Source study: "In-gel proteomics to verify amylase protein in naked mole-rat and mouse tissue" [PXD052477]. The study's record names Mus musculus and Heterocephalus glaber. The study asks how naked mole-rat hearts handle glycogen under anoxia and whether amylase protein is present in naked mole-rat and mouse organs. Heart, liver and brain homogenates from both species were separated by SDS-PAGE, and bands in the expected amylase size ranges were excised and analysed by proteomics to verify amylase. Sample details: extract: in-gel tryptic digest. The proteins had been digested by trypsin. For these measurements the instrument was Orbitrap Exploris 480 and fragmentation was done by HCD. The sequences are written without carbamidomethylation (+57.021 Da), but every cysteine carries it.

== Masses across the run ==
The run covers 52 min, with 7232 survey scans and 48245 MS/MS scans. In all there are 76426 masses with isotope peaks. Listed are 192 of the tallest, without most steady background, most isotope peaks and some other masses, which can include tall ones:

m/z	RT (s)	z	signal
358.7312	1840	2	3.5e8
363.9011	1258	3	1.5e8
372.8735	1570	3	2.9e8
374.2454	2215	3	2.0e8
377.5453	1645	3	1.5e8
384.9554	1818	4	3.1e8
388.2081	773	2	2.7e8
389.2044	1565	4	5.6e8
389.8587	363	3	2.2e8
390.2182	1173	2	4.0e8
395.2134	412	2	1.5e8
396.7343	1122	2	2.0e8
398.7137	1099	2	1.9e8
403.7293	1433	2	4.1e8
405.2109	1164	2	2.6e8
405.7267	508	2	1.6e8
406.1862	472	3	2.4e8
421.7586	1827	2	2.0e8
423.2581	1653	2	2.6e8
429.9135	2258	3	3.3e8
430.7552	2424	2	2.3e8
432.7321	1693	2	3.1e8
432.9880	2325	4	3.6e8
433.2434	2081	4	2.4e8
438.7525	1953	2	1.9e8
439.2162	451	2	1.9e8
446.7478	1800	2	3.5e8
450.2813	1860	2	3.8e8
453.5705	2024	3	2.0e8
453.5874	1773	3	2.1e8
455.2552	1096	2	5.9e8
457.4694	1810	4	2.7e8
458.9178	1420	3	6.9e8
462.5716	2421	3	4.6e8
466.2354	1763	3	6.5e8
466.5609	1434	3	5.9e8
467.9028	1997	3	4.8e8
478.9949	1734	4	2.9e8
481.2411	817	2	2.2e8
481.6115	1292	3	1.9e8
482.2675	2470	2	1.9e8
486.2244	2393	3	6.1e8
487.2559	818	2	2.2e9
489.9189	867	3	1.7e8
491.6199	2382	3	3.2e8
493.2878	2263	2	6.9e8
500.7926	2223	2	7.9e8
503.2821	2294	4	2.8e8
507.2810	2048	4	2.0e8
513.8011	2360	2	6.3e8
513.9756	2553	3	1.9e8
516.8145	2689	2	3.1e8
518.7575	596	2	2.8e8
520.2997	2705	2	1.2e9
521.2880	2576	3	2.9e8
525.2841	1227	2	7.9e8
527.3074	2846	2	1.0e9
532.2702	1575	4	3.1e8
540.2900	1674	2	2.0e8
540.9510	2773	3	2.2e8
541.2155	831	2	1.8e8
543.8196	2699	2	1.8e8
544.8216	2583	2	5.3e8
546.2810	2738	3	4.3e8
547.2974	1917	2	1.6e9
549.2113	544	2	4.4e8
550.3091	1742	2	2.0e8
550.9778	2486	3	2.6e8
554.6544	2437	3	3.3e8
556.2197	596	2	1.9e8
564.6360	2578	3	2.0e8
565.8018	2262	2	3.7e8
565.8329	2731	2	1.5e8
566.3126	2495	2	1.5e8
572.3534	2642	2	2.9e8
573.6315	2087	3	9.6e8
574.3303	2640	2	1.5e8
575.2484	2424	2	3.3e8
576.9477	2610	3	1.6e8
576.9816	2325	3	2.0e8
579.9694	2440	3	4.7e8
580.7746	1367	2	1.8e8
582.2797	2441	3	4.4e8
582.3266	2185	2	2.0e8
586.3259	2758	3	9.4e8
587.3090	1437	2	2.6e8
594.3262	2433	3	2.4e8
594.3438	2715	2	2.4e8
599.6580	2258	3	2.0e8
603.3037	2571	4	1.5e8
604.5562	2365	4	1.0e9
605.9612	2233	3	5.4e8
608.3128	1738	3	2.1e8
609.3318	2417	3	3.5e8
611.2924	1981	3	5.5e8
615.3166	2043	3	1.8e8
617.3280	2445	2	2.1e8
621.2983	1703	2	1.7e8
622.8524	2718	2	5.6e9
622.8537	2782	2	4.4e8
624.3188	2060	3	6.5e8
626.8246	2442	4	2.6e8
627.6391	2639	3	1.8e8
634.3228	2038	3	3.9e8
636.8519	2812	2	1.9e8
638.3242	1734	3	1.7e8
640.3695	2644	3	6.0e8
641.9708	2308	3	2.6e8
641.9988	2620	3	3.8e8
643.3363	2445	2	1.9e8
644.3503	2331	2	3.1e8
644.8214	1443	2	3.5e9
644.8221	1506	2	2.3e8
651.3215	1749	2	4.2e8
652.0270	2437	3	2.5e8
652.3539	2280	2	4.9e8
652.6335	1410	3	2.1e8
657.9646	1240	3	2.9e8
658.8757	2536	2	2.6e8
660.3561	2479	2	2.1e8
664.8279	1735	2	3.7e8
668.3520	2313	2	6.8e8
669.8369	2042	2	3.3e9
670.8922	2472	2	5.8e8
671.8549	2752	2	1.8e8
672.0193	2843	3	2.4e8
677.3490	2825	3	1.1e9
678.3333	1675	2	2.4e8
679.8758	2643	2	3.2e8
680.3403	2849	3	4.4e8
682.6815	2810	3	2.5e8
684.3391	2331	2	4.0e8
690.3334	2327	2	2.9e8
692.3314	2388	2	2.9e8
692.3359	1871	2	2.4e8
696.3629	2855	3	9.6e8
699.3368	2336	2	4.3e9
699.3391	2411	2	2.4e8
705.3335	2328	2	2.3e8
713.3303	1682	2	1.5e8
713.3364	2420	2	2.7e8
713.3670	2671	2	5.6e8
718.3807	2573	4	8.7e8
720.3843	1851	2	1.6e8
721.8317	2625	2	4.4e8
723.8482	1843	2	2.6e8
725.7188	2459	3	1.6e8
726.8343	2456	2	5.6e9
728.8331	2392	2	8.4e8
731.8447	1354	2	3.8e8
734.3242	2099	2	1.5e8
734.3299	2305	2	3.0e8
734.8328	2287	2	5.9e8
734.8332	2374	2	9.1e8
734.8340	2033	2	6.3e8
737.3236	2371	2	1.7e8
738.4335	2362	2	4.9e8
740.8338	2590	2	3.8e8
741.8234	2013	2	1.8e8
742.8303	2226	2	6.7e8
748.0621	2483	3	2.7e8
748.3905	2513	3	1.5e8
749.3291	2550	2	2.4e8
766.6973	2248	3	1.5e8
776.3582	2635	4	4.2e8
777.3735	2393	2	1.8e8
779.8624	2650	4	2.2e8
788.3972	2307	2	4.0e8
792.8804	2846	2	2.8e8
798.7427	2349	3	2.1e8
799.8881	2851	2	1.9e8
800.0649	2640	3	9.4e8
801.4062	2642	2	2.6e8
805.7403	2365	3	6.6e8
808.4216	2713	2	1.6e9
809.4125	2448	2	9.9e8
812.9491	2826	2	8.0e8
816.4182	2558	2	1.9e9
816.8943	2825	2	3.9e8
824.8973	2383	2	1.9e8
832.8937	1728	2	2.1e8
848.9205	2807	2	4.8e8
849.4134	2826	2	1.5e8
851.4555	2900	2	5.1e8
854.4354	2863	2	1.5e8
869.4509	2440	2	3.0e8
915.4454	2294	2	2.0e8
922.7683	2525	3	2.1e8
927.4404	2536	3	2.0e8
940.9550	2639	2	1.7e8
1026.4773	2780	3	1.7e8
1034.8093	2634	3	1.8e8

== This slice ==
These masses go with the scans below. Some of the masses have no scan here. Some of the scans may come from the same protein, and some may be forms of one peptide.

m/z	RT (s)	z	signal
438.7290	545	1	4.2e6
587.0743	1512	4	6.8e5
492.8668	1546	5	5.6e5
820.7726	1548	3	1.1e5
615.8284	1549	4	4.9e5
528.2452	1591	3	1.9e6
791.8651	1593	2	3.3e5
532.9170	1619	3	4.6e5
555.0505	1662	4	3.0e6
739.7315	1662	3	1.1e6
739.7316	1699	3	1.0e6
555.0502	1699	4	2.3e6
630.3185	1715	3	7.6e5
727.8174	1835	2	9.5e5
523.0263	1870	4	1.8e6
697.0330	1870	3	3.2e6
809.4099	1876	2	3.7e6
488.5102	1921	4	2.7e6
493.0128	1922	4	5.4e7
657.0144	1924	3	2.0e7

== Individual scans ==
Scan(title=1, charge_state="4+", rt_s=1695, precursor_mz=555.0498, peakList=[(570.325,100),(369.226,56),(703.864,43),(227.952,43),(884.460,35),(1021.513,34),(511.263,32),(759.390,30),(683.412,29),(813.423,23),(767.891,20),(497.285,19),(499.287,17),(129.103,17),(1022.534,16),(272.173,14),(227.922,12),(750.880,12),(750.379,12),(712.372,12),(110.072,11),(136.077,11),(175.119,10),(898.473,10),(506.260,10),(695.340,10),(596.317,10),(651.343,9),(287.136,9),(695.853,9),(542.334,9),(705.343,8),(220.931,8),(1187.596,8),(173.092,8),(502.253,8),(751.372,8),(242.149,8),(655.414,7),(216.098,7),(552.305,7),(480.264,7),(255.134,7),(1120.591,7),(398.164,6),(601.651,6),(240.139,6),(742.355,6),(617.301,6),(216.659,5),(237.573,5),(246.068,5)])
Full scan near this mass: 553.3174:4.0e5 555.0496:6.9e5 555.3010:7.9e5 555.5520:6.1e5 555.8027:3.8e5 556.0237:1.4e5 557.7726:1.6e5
Putative peptide: KAAVEALQSQAVHATSQQPPR
Confidence in the match: 99%
Protein: Septin (Sept8, A0AAX6NTR3, Heterocephalus glaber)
Identified fragments: 175.119: y1, 272.173: y2, 369.226: y3, 497.285: y4, 712.372: y6, 813.423: y7, 884.460: y8, 1021.513: y9, 511.263: y9^2, 1120.591: y10, 596.317: y11^2, 703.864: y13^2, 767.891: y14^2, 499.287: b5, 570.325: b6, 683.412: b7, 502.253: y9-H2O^2, 651.343: y12-H2O^2, 542.334: a6, 655.414: a7, 173.092: int. AT, 216.098: int. QS, 242.149: int. LQ, 287.136: int. SQA, 110.072: imm. H

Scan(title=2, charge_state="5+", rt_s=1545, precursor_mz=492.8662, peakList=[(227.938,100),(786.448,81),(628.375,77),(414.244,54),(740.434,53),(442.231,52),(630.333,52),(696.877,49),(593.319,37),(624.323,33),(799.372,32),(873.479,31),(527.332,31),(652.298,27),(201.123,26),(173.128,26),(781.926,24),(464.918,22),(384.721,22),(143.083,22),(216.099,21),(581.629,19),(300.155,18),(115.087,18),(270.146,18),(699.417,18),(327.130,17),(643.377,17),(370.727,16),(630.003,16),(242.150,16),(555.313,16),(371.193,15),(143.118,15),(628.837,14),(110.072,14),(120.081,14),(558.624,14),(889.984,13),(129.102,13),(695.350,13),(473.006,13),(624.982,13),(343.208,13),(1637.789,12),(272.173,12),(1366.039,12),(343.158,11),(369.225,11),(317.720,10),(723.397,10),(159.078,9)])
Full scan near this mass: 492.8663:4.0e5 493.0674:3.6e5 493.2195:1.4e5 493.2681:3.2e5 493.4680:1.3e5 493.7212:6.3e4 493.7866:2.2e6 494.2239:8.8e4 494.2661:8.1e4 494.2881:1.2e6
Putative peptide: AAVEALQSQAVHATSQQPPRKDK
Confidence in the match: 90%
Protein: Septin (Sept8, A0AAX6NTR3, Heterocephalus glaber)
Identified fragments: 643.377: y5, 740.434: y6, 370.727: y6^2, 696.877: y12^2, 464.918: y12^3, 781.926: y14^2, 593.319: y16^3, 143.083: b2, 242.150: b3, 371.193: b4, 442.231: b5, 555.313: b6, 129.102: y1-H2O, 630.333: b13-NH3^2, 115.087: a2, 300.155: int. AVE, 110.072: imm. H
Probably co-isolated: LSSATIAAPR/2 at m/z 493.79, with 201.123: b2, 272.173: y2, 343.208: y3, 527.332: y5, 628.375: y6, 699.417: y7, 786.448: y8, 873.479: y9

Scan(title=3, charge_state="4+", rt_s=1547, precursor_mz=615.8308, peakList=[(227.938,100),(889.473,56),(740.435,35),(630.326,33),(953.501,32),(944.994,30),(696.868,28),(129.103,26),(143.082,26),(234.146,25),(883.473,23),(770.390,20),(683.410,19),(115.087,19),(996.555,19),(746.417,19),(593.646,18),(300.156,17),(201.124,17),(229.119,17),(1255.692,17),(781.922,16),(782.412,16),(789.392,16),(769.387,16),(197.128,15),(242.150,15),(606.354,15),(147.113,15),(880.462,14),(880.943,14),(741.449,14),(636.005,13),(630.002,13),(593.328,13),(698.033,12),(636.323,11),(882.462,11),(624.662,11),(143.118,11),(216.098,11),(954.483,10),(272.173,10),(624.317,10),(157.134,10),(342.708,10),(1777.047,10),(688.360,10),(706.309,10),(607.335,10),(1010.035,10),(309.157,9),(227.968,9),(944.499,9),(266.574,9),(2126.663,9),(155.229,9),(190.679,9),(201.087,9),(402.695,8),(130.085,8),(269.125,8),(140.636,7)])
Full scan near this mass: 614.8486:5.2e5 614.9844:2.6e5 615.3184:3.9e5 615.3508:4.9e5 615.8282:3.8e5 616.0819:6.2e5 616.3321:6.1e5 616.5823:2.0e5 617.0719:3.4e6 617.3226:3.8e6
Same neutral mass as scan 2, at another charge and at about the same time. The peaks in common include scan 2's b2, b3, y6, y12^2 and y14^2.
Putative peptide: AAVEALQSQAVHATSQQPPRKDK
Confidence in the match: 99%
Protein: Septin (Sept8, A0AAX6NTR3, Heterocephalus glaber)
Identified fragments: 147.113: y1, 740.435: y6, 996.555: y8, 1255.692: y11, 696.868: y12^2, 746.417: y13^2, 781.922: y14^2, 889.473: y16^2, 953.501: y17^2, 636.005: y17^3, 1010.035: y18^2, 143.082: b2, 242.150: b3, 770.390: b8, 129.103: y1-H2O, 130.085: y1-NH3, 688.360: y12-NH3^2, 880.943: y16-NH3^2, 944.499: y17-H2O^2, 944.994: y17-NH3^2, 880.462: b9-H2O, 630.326: b13-NH3^2, 115.087: a2, 201.087: int. EA, 201.124: int. VE-CO, 216.098: int. QS, 229.119: int. VE, 300.156: int. AVE

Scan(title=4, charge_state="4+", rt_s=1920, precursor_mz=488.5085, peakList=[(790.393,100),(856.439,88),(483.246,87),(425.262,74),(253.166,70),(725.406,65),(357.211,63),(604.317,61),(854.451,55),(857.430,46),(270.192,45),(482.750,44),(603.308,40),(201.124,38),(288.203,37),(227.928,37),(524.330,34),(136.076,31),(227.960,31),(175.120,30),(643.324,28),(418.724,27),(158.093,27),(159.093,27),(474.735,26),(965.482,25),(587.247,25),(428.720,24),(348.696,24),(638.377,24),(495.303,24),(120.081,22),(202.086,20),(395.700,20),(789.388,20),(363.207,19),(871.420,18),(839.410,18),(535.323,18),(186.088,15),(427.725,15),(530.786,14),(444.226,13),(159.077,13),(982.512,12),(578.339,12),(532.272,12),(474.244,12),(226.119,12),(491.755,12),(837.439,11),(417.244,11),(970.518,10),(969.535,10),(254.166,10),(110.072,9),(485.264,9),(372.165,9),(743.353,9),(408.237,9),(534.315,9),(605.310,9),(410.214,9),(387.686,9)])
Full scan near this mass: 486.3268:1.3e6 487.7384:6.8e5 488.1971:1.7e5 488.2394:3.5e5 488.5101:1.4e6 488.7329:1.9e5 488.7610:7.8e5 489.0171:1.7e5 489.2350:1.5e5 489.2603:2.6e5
Putative peptide: LRPQT[Dehydrated]YDLQESNVHLR
Confidence in the match: 75%
Runners-up: LRPQTYD[Dehydrated]LQESNVHLR (prob. 15%)
The fragments leave the site open.
Protein: Septin (Sept8, A0AAX6NTR3, Heterocephalus glaber)
Identified fragments (best match): 175.120: y1, 288.203: y2, 425.262: y3, 524.330: y4, 638.377: y5, 725.406: y6, 363.207: y6^2, 854.451: y7, 427.725: y7^2, 982.512: y8, 491.755: y8^2, 270.192: b2, 495.303: b4, 578.339: b5, 856.439: b7, 428.720: b7^2, 485.264: b8^2, 158.093: y1-NH3, 408.237: y3-NH3, 418.724: y7-H2O^2, 965.482: y8-NH3, 482.750: y8-H2O^2, 483.246: y8-NH3^2, 253.166: b2-NH3, 839.410: b7-NH3, 605.310: b10-NH3^2, 226.119: int. PQ, 587.247: int. PQT[Dehydrated]YD, 110.072: imm. H, 136.076: imm. Y

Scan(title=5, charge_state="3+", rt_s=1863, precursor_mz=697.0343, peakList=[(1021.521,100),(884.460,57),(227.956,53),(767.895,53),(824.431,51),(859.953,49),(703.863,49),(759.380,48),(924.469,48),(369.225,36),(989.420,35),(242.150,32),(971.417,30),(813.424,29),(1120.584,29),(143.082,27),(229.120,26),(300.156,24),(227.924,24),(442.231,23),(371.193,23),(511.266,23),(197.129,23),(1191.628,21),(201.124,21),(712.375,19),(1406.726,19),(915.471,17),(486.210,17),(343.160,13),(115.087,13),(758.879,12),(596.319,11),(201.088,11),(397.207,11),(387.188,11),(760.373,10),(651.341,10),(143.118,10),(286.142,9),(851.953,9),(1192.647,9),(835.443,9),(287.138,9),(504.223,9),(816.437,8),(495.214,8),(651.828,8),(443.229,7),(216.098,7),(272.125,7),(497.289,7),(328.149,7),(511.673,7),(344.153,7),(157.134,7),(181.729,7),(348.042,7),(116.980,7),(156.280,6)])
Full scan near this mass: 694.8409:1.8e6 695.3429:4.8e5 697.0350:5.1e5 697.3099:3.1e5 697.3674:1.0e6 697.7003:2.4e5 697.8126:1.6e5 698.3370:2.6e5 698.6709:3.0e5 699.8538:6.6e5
Relative to scan 1, this peptide measures about 128.09 Da lighter. The peaks in common include scan 1's y7, y8, y9, y9^2, y10, y11^2, y13^2 and y14^2. Moved by the same mass: that scan's b5 to 371.193 (b4 here), b6 to 442.231 (b5 here).
Putative peptide: AAVEALQSQAVHATSQQPPR
Confidence in the match: 99%
Protein: Septin (Sept8, A0AAX6NTR3, Heterocephalus glaber)
Identified fragments: 369.225: y3, 497.289: y4, 712.375: y6, 813.424: y7, 884.460: y8, 1021.521: y9, 511.266: y9^2, 1120.584: y10, 1191.628: y11, 596.319: y11^2, 1406.726: y13, 703.863: y13^2, 767.895: y14^2, 824.431: y15^2, 859.953: y16^2, 924.469: y17^2, 143.082: b2, 242.150: b3, 371.193: b4, 442.231: b5, 651.341: y12-H2O^2, 651.828: y12-NH3^2, 758.879: y14-H2O^2, 759.380: y14-NH3^2, 915.471: y17-H2O^2, 115.087: a2, 201.088: int. EA, 201.124: int. VE-CO, 216.098: int. QS, 229.120: int. VE, 287.138: int. SQA, 300.156: int. AVE

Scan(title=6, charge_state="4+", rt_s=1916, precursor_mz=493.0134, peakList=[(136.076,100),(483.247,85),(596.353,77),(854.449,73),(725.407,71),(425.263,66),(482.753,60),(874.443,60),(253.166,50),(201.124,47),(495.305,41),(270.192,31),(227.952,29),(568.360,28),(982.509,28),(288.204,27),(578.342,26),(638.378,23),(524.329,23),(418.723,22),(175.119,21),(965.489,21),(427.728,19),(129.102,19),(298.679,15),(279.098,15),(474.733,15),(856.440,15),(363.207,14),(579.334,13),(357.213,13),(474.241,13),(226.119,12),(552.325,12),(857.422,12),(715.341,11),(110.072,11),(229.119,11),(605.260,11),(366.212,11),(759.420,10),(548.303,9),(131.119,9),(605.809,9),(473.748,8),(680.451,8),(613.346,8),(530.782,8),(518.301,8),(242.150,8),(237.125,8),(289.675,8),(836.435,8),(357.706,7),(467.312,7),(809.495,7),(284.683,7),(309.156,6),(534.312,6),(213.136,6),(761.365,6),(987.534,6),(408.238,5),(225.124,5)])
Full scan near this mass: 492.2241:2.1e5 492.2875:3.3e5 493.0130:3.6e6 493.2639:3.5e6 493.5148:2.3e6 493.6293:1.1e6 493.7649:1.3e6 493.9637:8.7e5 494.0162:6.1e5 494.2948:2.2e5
Putative peptide: LRPQTYDLQESNVHLR
Confidence in the match: 99%
Protein: Septin (Sept8, A0AAX6NTR3, Heterocephalus glaber)
Identified fragments: 175.119: y1, 288.204: y2, 425.263: y3, 213.136: y3^2, 524.329: y4, 638.378: y5, 725.407: y6, 363.207: y6^2, 854.449: y7, 427.728: y7^2, 982.509: y8, 548.303: y9^2, 605.809: y10^2, 270.192: b2, 495.305: b4, 596.353: b5, 298.679: b5^2, 759.420: b6, 874.443: b7, 987.534: b8, 408.238: y3-NH3, 836.435: y7-H2O, 418.723: y7-H2O^2, 965.489: y8-NH3, 482.753: y8-H2O^2, 483.247: y8-NH3^2, 253.166: b2-NH3, 578.342: b5-H2O, 579.334: b5-NH3, 289.675: b5-H2O^2, 856.440: b7-H2O, 857.422: b7-NH3, 467.312: a4, 568.360: a5, 201.124: int. DL-CO, 226.119: int. PQ, 229.119: int. DL, 242.150: int. LQ, 279.098: int. YD, 605.260: int. PQTYD, 110.072: imm. H, 136.076: imm. Y

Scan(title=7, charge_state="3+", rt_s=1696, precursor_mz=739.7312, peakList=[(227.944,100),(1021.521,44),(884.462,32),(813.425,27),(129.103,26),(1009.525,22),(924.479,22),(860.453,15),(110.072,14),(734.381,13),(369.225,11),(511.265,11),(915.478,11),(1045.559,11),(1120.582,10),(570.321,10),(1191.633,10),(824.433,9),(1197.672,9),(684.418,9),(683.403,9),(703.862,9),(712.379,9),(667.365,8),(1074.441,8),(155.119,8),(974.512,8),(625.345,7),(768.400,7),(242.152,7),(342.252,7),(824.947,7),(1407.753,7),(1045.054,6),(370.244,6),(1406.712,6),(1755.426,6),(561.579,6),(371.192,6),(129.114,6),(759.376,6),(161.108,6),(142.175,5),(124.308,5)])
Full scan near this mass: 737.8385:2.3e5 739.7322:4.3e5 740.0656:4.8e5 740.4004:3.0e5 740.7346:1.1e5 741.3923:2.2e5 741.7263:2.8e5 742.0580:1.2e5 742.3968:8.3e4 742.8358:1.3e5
The same neutral mass as scan 1, in a different charge state and at about the same time. The peaks in common include that scan's y3, y6, y7, y8, y9, y9^2, y10 and y13^2.
Putative peptide: KAAVEALQSQAVHATSQQPPR
Confidence in the match: 99%
Protein: Septin (Sept8, A0AAX6NTR3, Heterocephalus glaber)
Identified fragments: 369.225: y3, 625.345: y5, 712.379: y6, 813.425: y7, 884.462: y8, 1021.521: y9, 511.265: y9^2, 1120.582: y10, 1191.633: y11, 1406.712: y13, 703.862: y13^2, 824.433: y15^2, 924.479: y17^2, 1009.525: y19^2, 1045.054: y20^2, 370.244: b4, 570.321: b6, 683.403: b7, 667.365: b13^2, 759.376: y14-NH3^2, 915.478: y17-H2O^2, 342.252: a4, 242.152: int. LQ, 371.192: int. AAVE, 110.072: imm. H, 129.114: imm. R, 1045.559: y20^2 13C

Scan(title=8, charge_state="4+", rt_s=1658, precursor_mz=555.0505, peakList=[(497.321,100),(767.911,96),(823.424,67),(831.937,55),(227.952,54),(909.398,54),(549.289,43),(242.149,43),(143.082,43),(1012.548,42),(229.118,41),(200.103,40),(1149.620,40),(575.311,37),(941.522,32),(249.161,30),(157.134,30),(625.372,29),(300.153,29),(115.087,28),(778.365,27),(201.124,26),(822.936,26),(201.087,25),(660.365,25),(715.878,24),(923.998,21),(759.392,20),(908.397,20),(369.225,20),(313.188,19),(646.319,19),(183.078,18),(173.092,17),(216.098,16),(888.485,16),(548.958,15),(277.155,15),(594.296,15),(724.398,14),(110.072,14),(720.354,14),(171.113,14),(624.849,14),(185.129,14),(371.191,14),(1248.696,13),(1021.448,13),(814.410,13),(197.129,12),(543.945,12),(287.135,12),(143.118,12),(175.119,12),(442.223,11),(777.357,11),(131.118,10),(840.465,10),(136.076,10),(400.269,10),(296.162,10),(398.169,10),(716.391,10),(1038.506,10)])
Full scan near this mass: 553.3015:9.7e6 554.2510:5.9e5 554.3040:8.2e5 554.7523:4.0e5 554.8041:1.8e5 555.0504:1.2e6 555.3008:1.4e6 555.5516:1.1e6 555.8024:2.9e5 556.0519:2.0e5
Compared with scan 5, this peptide measures about 128.09 Da heavier. Shared peaks include that scan's b2, b3, b4 and b5. Moved by the same mass: that scan's y3 to 497.321 (y4 here), y4 to 625.372 (y5 here), y6 to 840.465 (y7 here), y7 to 941.522 (y8 here), y8 to 1012.548 (y9 here).
Putative peptide: AAVEALQSQAVHATSQQPPRK
Confidence in the match: 99%
Protein: Septin (Sept8, A0AAX6NTR3, Heterocephalus glaber)
Identified fragments: 400.269: y3, 497.321: y4, 249.161: y4^2, 625.372: y5, 313.188: y5^2, 840.465: y7, 941.522: y8, 1012.548: y9, 1149.620: y10, 575.311: y10^2, 1248.696: y11, 624.849: y11^2, 660.365: y12^2, 724.398: y13^2, 767.911: y14^2, 831.937: y15^2, 888.485: y16^2, 923.998: y17^2, 143.082: b2, 242.149: b3, 371.191: b4, 442.223: b5, 715.878: y13-NH3^2, 759.392: y14-NH3^2, 822.936: y15-H2O^2, 823.424: y15-NH3^2, 115.087: a2, 143.118: int. AV-CO, 157.134: int. AL-CO, 171.113: int. AV, 173.092: int. AT, 183.078: int. EA-H2O, 185.129: int. AL, 200.103: int. QA, 201.087: int. EA, 201.124: int. VE-CO, 216.098: int. QS, 229.118: int. VE, 287.135: int. SQA, 300.153: int. AVE, 110.072: imm. H

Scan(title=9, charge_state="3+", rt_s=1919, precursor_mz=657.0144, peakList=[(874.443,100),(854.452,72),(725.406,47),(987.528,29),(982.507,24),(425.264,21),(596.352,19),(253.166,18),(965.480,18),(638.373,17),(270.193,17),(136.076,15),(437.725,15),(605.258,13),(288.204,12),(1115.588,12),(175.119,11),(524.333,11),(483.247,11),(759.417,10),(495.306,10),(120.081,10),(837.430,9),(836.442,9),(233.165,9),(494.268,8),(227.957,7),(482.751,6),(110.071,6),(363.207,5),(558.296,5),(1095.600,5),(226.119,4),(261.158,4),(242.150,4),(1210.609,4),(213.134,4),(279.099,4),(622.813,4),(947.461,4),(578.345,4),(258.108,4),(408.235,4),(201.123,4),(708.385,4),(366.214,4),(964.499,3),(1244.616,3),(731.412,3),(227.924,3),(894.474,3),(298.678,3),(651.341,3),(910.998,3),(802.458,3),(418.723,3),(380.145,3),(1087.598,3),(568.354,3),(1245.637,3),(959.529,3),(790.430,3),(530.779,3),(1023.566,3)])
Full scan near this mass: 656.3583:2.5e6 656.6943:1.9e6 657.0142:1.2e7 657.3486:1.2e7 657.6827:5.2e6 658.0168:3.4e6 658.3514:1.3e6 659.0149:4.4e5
Same neutral mass as scan 6, in a different charge state and at about the same time. Recurring here: that scan's y3, y3^2, y4, y5, y6, y6^2, y7 and y8.
Putative peptide: LRPQTYDLQESNVHLR
Confidence in the match: 99%
Protein: Septin (Sept8, A0AAX6NTR3, Heterocephalus glaber)
Identified fragments: 175.119: y1, 288.204: y2, 425.264: y3, 213.134: y3^2, 524.333: y4, 638.373: y5, 725.406: y6, 363.207: y6^2, 854.452: y7, 982.507: y8, 1095.600: y9, 1210.609: y10, 270.193: b2, 495.306: b4, 596.352: b5, 298.678: b5^2, 759.417: b6, 874.443: b7, 437.725: b7^2, 987.528: b8, 494.268: b8^2, 1115.588: b9, 558.296: b9^2, 1244.616: b10, 622.813: b10^2, 408.235: y3-NH3, 708.385: y6-NH3, 836.442: y7-H2O, 837.430: y7-NH3, 418.723: y7-H2O^2, 964.499: y8-H2O, 965.480: y8-NH3, 482.751: y8-H2O^2, 483.247: y8-NH3^2, 253.166: b2-NH3, 578.345: b5-H2O, 568.354: a5, 959.529: a8, 1087.598: a9, 651.341: precursor-NH3^3, 226.119: int. PQ, 242.150: int. LQ, 258.108: int. QE, 279.099: int. YD, 380.145: int. TYD, 605.258: int. PQTYD, 110.071: imm. H, 136.076: imm. Y

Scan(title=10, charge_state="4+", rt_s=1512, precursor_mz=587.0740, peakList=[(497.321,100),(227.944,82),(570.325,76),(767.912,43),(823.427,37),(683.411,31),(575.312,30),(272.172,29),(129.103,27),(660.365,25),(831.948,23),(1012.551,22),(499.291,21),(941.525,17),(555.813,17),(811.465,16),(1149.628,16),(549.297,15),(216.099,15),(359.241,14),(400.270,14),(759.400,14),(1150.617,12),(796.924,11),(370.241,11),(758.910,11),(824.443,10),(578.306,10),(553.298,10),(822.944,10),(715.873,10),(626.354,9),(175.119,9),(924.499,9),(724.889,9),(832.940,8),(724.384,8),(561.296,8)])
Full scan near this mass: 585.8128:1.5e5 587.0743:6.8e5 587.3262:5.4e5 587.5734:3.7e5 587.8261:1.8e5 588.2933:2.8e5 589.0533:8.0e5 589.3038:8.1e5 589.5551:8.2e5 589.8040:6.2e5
Compared with scan 8, the neutral mass is about 128.09 Da heavier. The peaks in common include that scan's y8, y9, y10, y10^2, y12^2, y13^2, y14^2 and y15^2. Moved by the same mass: that scan's b3 to 370.241 (b4 here), b4 to 499.291 (b5 here), b5 to 570.325 (b6 here).
Putative peptide: KAAVEALQSQAVHATSQQPPRK
Confidence in the match: 99%
Protein: Septin (Sept8, A0AAX6NTR3, Heterocephalus glaber)
Identified fragments: 400.270: y3, 497.321: y4, 941.525: y8, 1012.551: y9, 1149.628: y10, 575.312: y10^2, 660.365: y12^2, 724.384: y13^2, 767.912: y14^2, 831.948: y15^2, 370.241: b4, 499.291: b5, 570.325: b6, 683.411: b7, 811.465: b8, 549.297: b11^2, 796.924: b16^2, 129.103: y1-H2O, 823.427: y7-NH3, 924.499: y8-NH3, 715.873: y13-NH3^2, 758.910: y14-H2O^2, 759.400: y14-NH3^2, 822.944: y15-H2O^2, 553.298: b6-NH3, 216.099: int. QS, 724.889: y13^2 13C

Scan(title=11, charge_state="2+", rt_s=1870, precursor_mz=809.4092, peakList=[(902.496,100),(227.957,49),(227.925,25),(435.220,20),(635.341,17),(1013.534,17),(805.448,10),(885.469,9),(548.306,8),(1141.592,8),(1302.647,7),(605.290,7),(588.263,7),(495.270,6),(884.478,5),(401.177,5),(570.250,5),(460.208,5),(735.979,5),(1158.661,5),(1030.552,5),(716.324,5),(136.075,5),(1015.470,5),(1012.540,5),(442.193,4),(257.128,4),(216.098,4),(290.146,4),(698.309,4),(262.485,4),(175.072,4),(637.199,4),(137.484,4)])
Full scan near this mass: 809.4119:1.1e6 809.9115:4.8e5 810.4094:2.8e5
Putative peptide: SDIGSQQPGLSLSNSK
Confidence in the match: 99%
Protein: Septin (Sept8, A0AAX6NTR3, Heterocephalus glaber)
Identified fragments: 435.220: y4, 548.306: y5, 635.341: y6, 805.448: y8, 902.496: y9, 1030.552: y10, 460.208: b5, 588.263: b6, 716.324: b7, 884.478: y9-H2O, 885.469: y9-NH3, 1012.540: y10-H2O, 1013.534: y10-NH3, 1141.592: y11-NH3, 442.193: b5-H2O, 570.250: b6-H2O, 698.309: b7-H2O, 175.072: a2, 216.098: int. SQ, 401.177: int. GSQQ

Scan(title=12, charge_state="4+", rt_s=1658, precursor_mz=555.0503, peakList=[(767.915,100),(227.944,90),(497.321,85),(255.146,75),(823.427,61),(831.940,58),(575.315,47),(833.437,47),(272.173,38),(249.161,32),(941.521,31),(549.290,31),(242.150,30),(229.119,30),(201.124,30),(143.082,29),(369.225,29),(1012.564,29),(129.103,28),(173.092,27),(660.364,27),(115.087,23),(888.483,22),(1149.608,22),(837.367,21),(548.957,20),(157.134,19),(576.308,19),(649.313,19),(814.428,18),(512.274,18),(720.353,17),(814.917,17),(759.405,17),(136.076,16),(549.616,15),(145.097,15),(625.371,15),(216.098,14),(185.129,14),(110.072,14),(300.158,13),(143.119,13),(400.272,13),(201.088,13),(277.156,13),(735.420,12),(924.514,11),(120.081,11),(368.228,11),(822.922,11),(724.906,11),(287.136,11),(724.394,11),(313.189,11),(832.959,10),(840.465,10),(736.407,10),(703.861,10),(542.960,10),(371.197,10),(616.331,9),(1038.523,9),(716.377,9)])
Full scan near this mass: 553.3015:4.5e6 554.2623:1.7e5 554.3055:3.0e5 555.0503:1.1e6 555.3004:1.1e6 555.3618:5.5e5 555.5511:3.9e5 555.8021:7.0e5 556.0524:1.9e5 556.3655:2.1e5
Same precursor as scan 8 and at about the same time. The peaks in common include scan 8's y9, y10, y10^2, y12^2, y13^2, y14^2, y15^2 and y16^2.
Putative peptide: AAVEALQSQAVHATSQQPPRK
Confidence in the match: 99%
Protein: Septin (Sept8, A0AAX6NTR3, Heterocephalus glaber)
Identified fragments: 400.272: y3, 497.321: y4, 249.161: y4^2, 625.371: y5, 313.189: y5^2, 840.465: y7, 941.521: y8, 1012.564: y9, 1149.608: y10, 575.315: y10^2, 660.364: y12^2, 724.394: y13^2, 767.915: y14^2, 512.274: y14^3, 831.940: y15^2, 888.483: y16^2, 616.331: y17^3, 143.082: b2, 242.150: b3, 371.197: b4, 129.103: y1-H2O, 736.407: y6-NH3, 823.427: y7-NH3, 759.405: y14-NH3^2, 822.922: y15-H2O^2, 115.087: a2, 145.097: int. AT-CO, 157.134: int. AL-CO, 173.092: int. AT, 185.129: int. AL, 201.088: int. EA, 201.124: int. VE-CO, 216.098: int. QS, 229.119: int. VE, 287.136: int. SQA, 300.158: int. AVE, 110.072: imm. H

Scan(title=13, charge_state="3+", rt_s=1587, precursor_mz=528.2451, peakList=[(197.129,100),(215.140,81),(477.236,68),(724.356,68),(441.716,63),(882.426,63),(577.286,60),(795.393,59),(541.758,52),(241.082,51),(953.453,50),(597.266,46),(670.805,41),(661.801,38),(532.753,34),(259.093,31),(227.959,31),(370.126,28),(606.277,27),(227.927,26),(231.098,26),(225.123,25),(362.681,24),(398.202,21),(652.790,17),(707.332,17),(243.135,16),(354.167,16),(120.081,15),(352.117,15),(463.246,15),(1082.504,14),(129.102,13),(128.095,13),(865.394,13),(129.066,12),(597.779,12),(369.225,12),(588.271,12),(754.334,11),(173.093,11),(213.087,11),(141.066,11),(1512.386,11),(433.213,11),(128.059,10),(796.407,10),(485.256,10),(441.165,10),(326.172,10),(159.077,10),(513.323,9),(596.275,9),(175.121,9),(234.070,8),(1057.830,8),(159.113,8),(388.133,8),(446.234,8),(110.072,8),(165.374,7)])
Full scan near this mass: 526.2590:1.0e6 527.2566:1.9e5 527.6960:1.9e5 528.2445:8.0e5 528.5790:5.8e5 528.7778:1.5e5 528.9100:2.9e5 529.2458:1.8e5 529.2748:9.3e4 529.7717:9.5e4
Putative peptide: ELEEEASAFNCRK
Confidence in the match: 99%
Protein: Septin (Sept8, A0AAX6NTR3, Heterocephalus glaber)
Identified fragments: 463.246: y3, 577.286: y4, 724.356: y5, 362.681: y5^2, 795.393: y6, 398.202: y6^2, 882.426: y7, 441.716: y7^2, 953.453: y8, 477.236: y8^2, 1082.504: y9, 541.758: y9^2, 606.277: y10^2, 670.805: y11^2, 243.135: b2, 129.102: y1-H2O, 707.332: y5-NH3, 865.394: y7-NH3, 532.753: y9-H2O^2, 597.266: y10-H2O^2, 661.801: y11-H2O^2, 225.123: b2-H2O, 354.167: b3-H2O, 215.140: a2, 141.066: int. AS-H2O, 159.077: int. AS, 231.098: int. EE-CO, 241.082: int. EE-H2O, 259.093: int. EE, 370.126: int. EEE-H2O, 388.133: int. EEE, 120.081: imm. F

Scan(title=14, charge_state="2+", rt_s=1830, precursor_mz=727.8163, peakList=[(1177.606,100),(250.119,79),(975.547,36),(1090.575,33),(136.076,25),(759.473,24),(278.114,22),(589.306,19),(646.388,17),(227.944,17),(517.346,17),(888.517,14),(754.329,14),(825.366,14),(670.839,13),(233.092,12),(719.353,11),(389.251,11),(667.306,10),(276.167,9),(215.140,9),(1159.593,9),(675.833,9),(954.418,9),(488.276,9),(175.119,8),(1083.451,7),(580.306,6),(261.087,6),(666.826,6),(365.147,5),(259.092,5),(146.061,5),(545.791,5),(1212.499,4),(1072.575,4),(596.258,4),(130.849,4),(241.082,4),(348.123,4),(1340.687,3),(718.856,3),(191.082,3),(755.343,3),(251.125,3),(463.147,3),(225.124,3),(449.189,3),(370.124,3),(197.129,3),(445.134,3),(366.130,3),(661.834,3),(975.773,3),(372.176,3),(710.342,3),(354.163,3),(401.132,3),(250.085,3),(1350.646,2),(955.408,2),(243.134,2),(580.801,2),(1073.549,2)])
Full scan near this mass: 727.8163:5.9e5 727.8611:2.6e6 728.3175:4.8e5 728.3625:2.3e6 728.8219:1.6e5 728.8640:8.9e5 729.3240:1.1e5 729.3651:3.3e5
Relative to scan 13, the neutral mass is about 128.10 Da lighter. Shared peaks include scan 13's b2. Shifted by that mass: scan 13's y4 to 449.189 (y3 here), y5 to 596.258 (y4 here), y6 to 667.306 (y5 here), y7 to 754.329 (y6 here), y8 to 825.366 (y7 here).
Putative peptide: ELEEEASAFNCR
Confidence in the match: 90%
Protein: Septin (Sept8, A0AAX6NTR3, Heterocephalus glaber)
Identified fragments: 175.119: y1, 449.189: y3, 596.258: y4, 667.306: y5, 754.329: y6, 825.366: y7, 954.418: y8, 1083.451: y9, 1212.499: y10, 243.134: b2, 372.176: b3, 225.124: b2-H2O, 354.163: b3-H2O, 215.140: a2
Probably co-isolated: NYSDSELEKITR/2 at m/z 727.86, with 276.167: y2, 278.114: b2, 365.147: b3, 389.251: y3, 517.346: y4, 646.388: y5, 759.473: y6, 888.517: y7, 975.547: y8, 1090.575: y9, 1177.606: y10

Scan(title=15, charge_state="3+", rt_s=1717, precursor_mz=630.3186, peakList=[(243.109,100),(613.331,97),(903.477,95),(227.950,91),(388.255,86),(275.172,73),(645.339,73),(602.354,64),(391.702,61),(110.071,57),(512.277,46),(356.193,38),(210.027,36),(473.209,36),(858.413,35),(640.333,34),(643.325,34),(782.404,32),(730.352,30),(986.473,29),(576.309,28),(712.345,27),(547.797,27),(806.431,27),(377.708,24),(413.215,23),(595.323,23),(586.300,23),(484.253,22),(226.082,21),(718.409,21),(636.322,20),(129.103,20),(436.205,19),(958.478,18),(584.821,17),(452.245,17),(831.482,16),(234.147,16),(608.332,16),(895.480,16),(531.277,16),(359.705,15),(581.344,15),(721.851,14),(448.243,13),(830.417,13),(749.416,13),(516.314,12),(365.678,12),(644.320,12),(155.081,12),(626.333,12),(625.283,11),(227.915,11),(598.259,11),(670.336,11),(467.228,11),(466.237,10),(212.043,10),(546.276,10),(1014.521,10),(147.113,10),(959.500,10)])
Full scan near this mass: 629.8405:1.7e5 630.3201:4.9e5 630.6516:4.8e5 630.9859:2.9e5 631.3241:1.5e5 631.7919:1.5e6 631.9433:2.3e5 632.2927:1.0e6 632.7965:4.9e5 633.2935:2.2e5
Putative peptide: NRSDIGSQQPGLSLSN[Deamidated]SK
Confidence in the match: 95%
Protein: Septin (Sept8, A0AAX6NTR3, Heterocephalus glaber)
Identified fragments: 147.113: y1, 234.147: y2, 436.205: y4, 636.322: y6, 749.416: y7, 806.431: y8, 903.477: y9, 452.245: y9^2, 473.209: b4, 586.300: b5, 643.325: b6, 730.352: b7, 365.678: b7^2, 858.413: b8, 986.473: b9, 129.103: y1-H2O, 531.277: y5-H2O, 1014.521: y10-NH3, 712.345: b7-H2O, 830.417: a8, 958.478: a9

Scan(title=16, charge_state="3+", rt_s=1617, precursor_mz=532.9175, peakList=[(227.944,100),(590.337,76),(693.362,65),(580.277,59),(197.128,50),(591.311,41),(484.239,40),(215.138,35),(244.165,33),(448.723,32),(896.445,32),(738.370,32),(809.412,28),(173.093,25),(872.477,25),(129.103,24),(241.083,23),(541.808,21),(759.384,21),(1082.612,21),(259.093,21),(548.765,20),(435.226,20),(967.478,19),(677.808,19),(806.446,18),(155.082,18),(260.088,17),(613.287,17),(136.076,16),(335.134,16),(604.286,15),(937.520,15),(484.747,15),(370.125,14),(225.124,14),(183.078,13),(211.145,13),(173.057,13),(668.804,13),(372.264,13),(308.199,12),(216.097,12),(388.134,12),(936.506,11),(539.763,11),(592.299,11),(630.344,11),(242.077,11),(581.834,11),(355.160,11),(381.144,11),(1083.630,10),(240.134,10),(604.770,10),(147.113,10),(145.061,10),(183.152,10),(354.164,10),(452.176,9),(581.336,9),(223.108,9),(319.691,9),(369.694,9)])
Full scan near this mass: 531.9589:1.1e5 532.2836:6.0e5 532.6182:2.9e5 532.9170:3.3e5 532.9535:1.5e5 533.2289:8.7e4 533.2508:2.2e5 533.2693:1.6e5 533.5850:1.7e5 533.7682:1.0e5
Relative to scan 13, the neutral mass is about 14.02 Da heavier. Shifted by that mass, divided by the ion's charge: scan 13's y4 to 591.311, y5 to 738.370, y5^2 to 369.694, y6 to 809.412, y7 to 896.445.
Putative peptide: ELEEEASAFNCR[Methyl]K
Confidence in the match: 90%
Protein: Septin (Sept8, A0AAX6NTR3, Heterocephalus glaber)
Identified fragments: 147.113: y1, 591.311: y4, 738.370: y5, 369.694: y5^2, 809.412: y6, 896.445: y7, 448.723: y7^2, 967.478: y8, 484.239: y8^2, 548.765: y9^2, 613.287: y10^2, 677.808: y11^2, 129.103: y1-H2O, 539.763: y9-H2O^2, 604.286: y10-H2O^2, 604.770: y10-NH3^2, 668.804: y11-H2O^2, 225.124: b2-H2O, 354.164: b3-H2O, 215.138: a2, 370.125: int. EEE-H2O, 388.134: int. EEE

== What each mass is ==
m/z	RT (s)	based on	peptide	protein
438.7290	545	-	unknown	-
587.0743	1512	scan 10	KAAVEALQSQAVHATSQQPPRK	Sept8
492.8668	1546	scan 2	AAVEALQSQAVHATSQQPPRKDK	Sept8
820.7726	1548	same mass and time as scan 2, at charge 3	AAVEALQSQAVHATSQQPPRKDK	Sept8
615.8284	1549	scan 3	AAVEALQSQAVHATSQQPPRKDK	Sept8
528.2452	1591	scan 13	ELEEEASAFNCRK	Sept8
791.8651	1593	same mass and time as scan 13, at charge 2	ELEEEASAFNCRK	Sept8
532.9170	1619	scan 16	ELEEEASAFNCR[Methyl]K	Sept8
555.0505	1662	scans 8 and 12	AAVEALQSQAVHATSQQPPRK	Sept8
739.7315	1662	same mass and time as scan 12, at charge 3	AAVEALQSQAVHATSQQPPRK	Sept8
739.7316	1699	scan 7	KAAVEALQSQAVHATSQQPPR	Sept8
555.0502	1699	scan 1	KAAVEALQSQAVHATSQQPPR	Sept8
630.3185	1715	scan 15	NRSDIGSQQPGLSLSN[Deamidated]SK	Sept8
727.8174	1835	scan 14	ELEEEASAFNCR	Sept8
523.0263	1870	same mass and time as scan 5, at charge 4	AAVEALQSQAVHATSQQPPR	Sept8
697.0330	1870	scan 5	AAVEALQSQAVHATSQQPPR	Sept8
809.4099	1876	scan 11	SDIGSQQPGLSLSNSK	Sept8
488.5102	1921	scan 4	LRPQT[Dehydrated]YDLQESNVHLR (site uncertain)	Sept8
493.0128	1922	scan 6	LRPQTYDLQESNVHLR	Sept8
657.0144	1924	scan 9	LRPQTYDLQESNVHLR	Sept8

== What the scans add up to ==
- Scans 1, 2, 3, 4, 5, 6, 7, 8, 9, 10, 11, 12, 13, 14, 15 and 16: 10 peptides of Septin (Sept8, A0AAX6NTR3, Heterocephalus glaber). These scans cover residues 83-98, 390-425 and 429-446 of its 483 residues.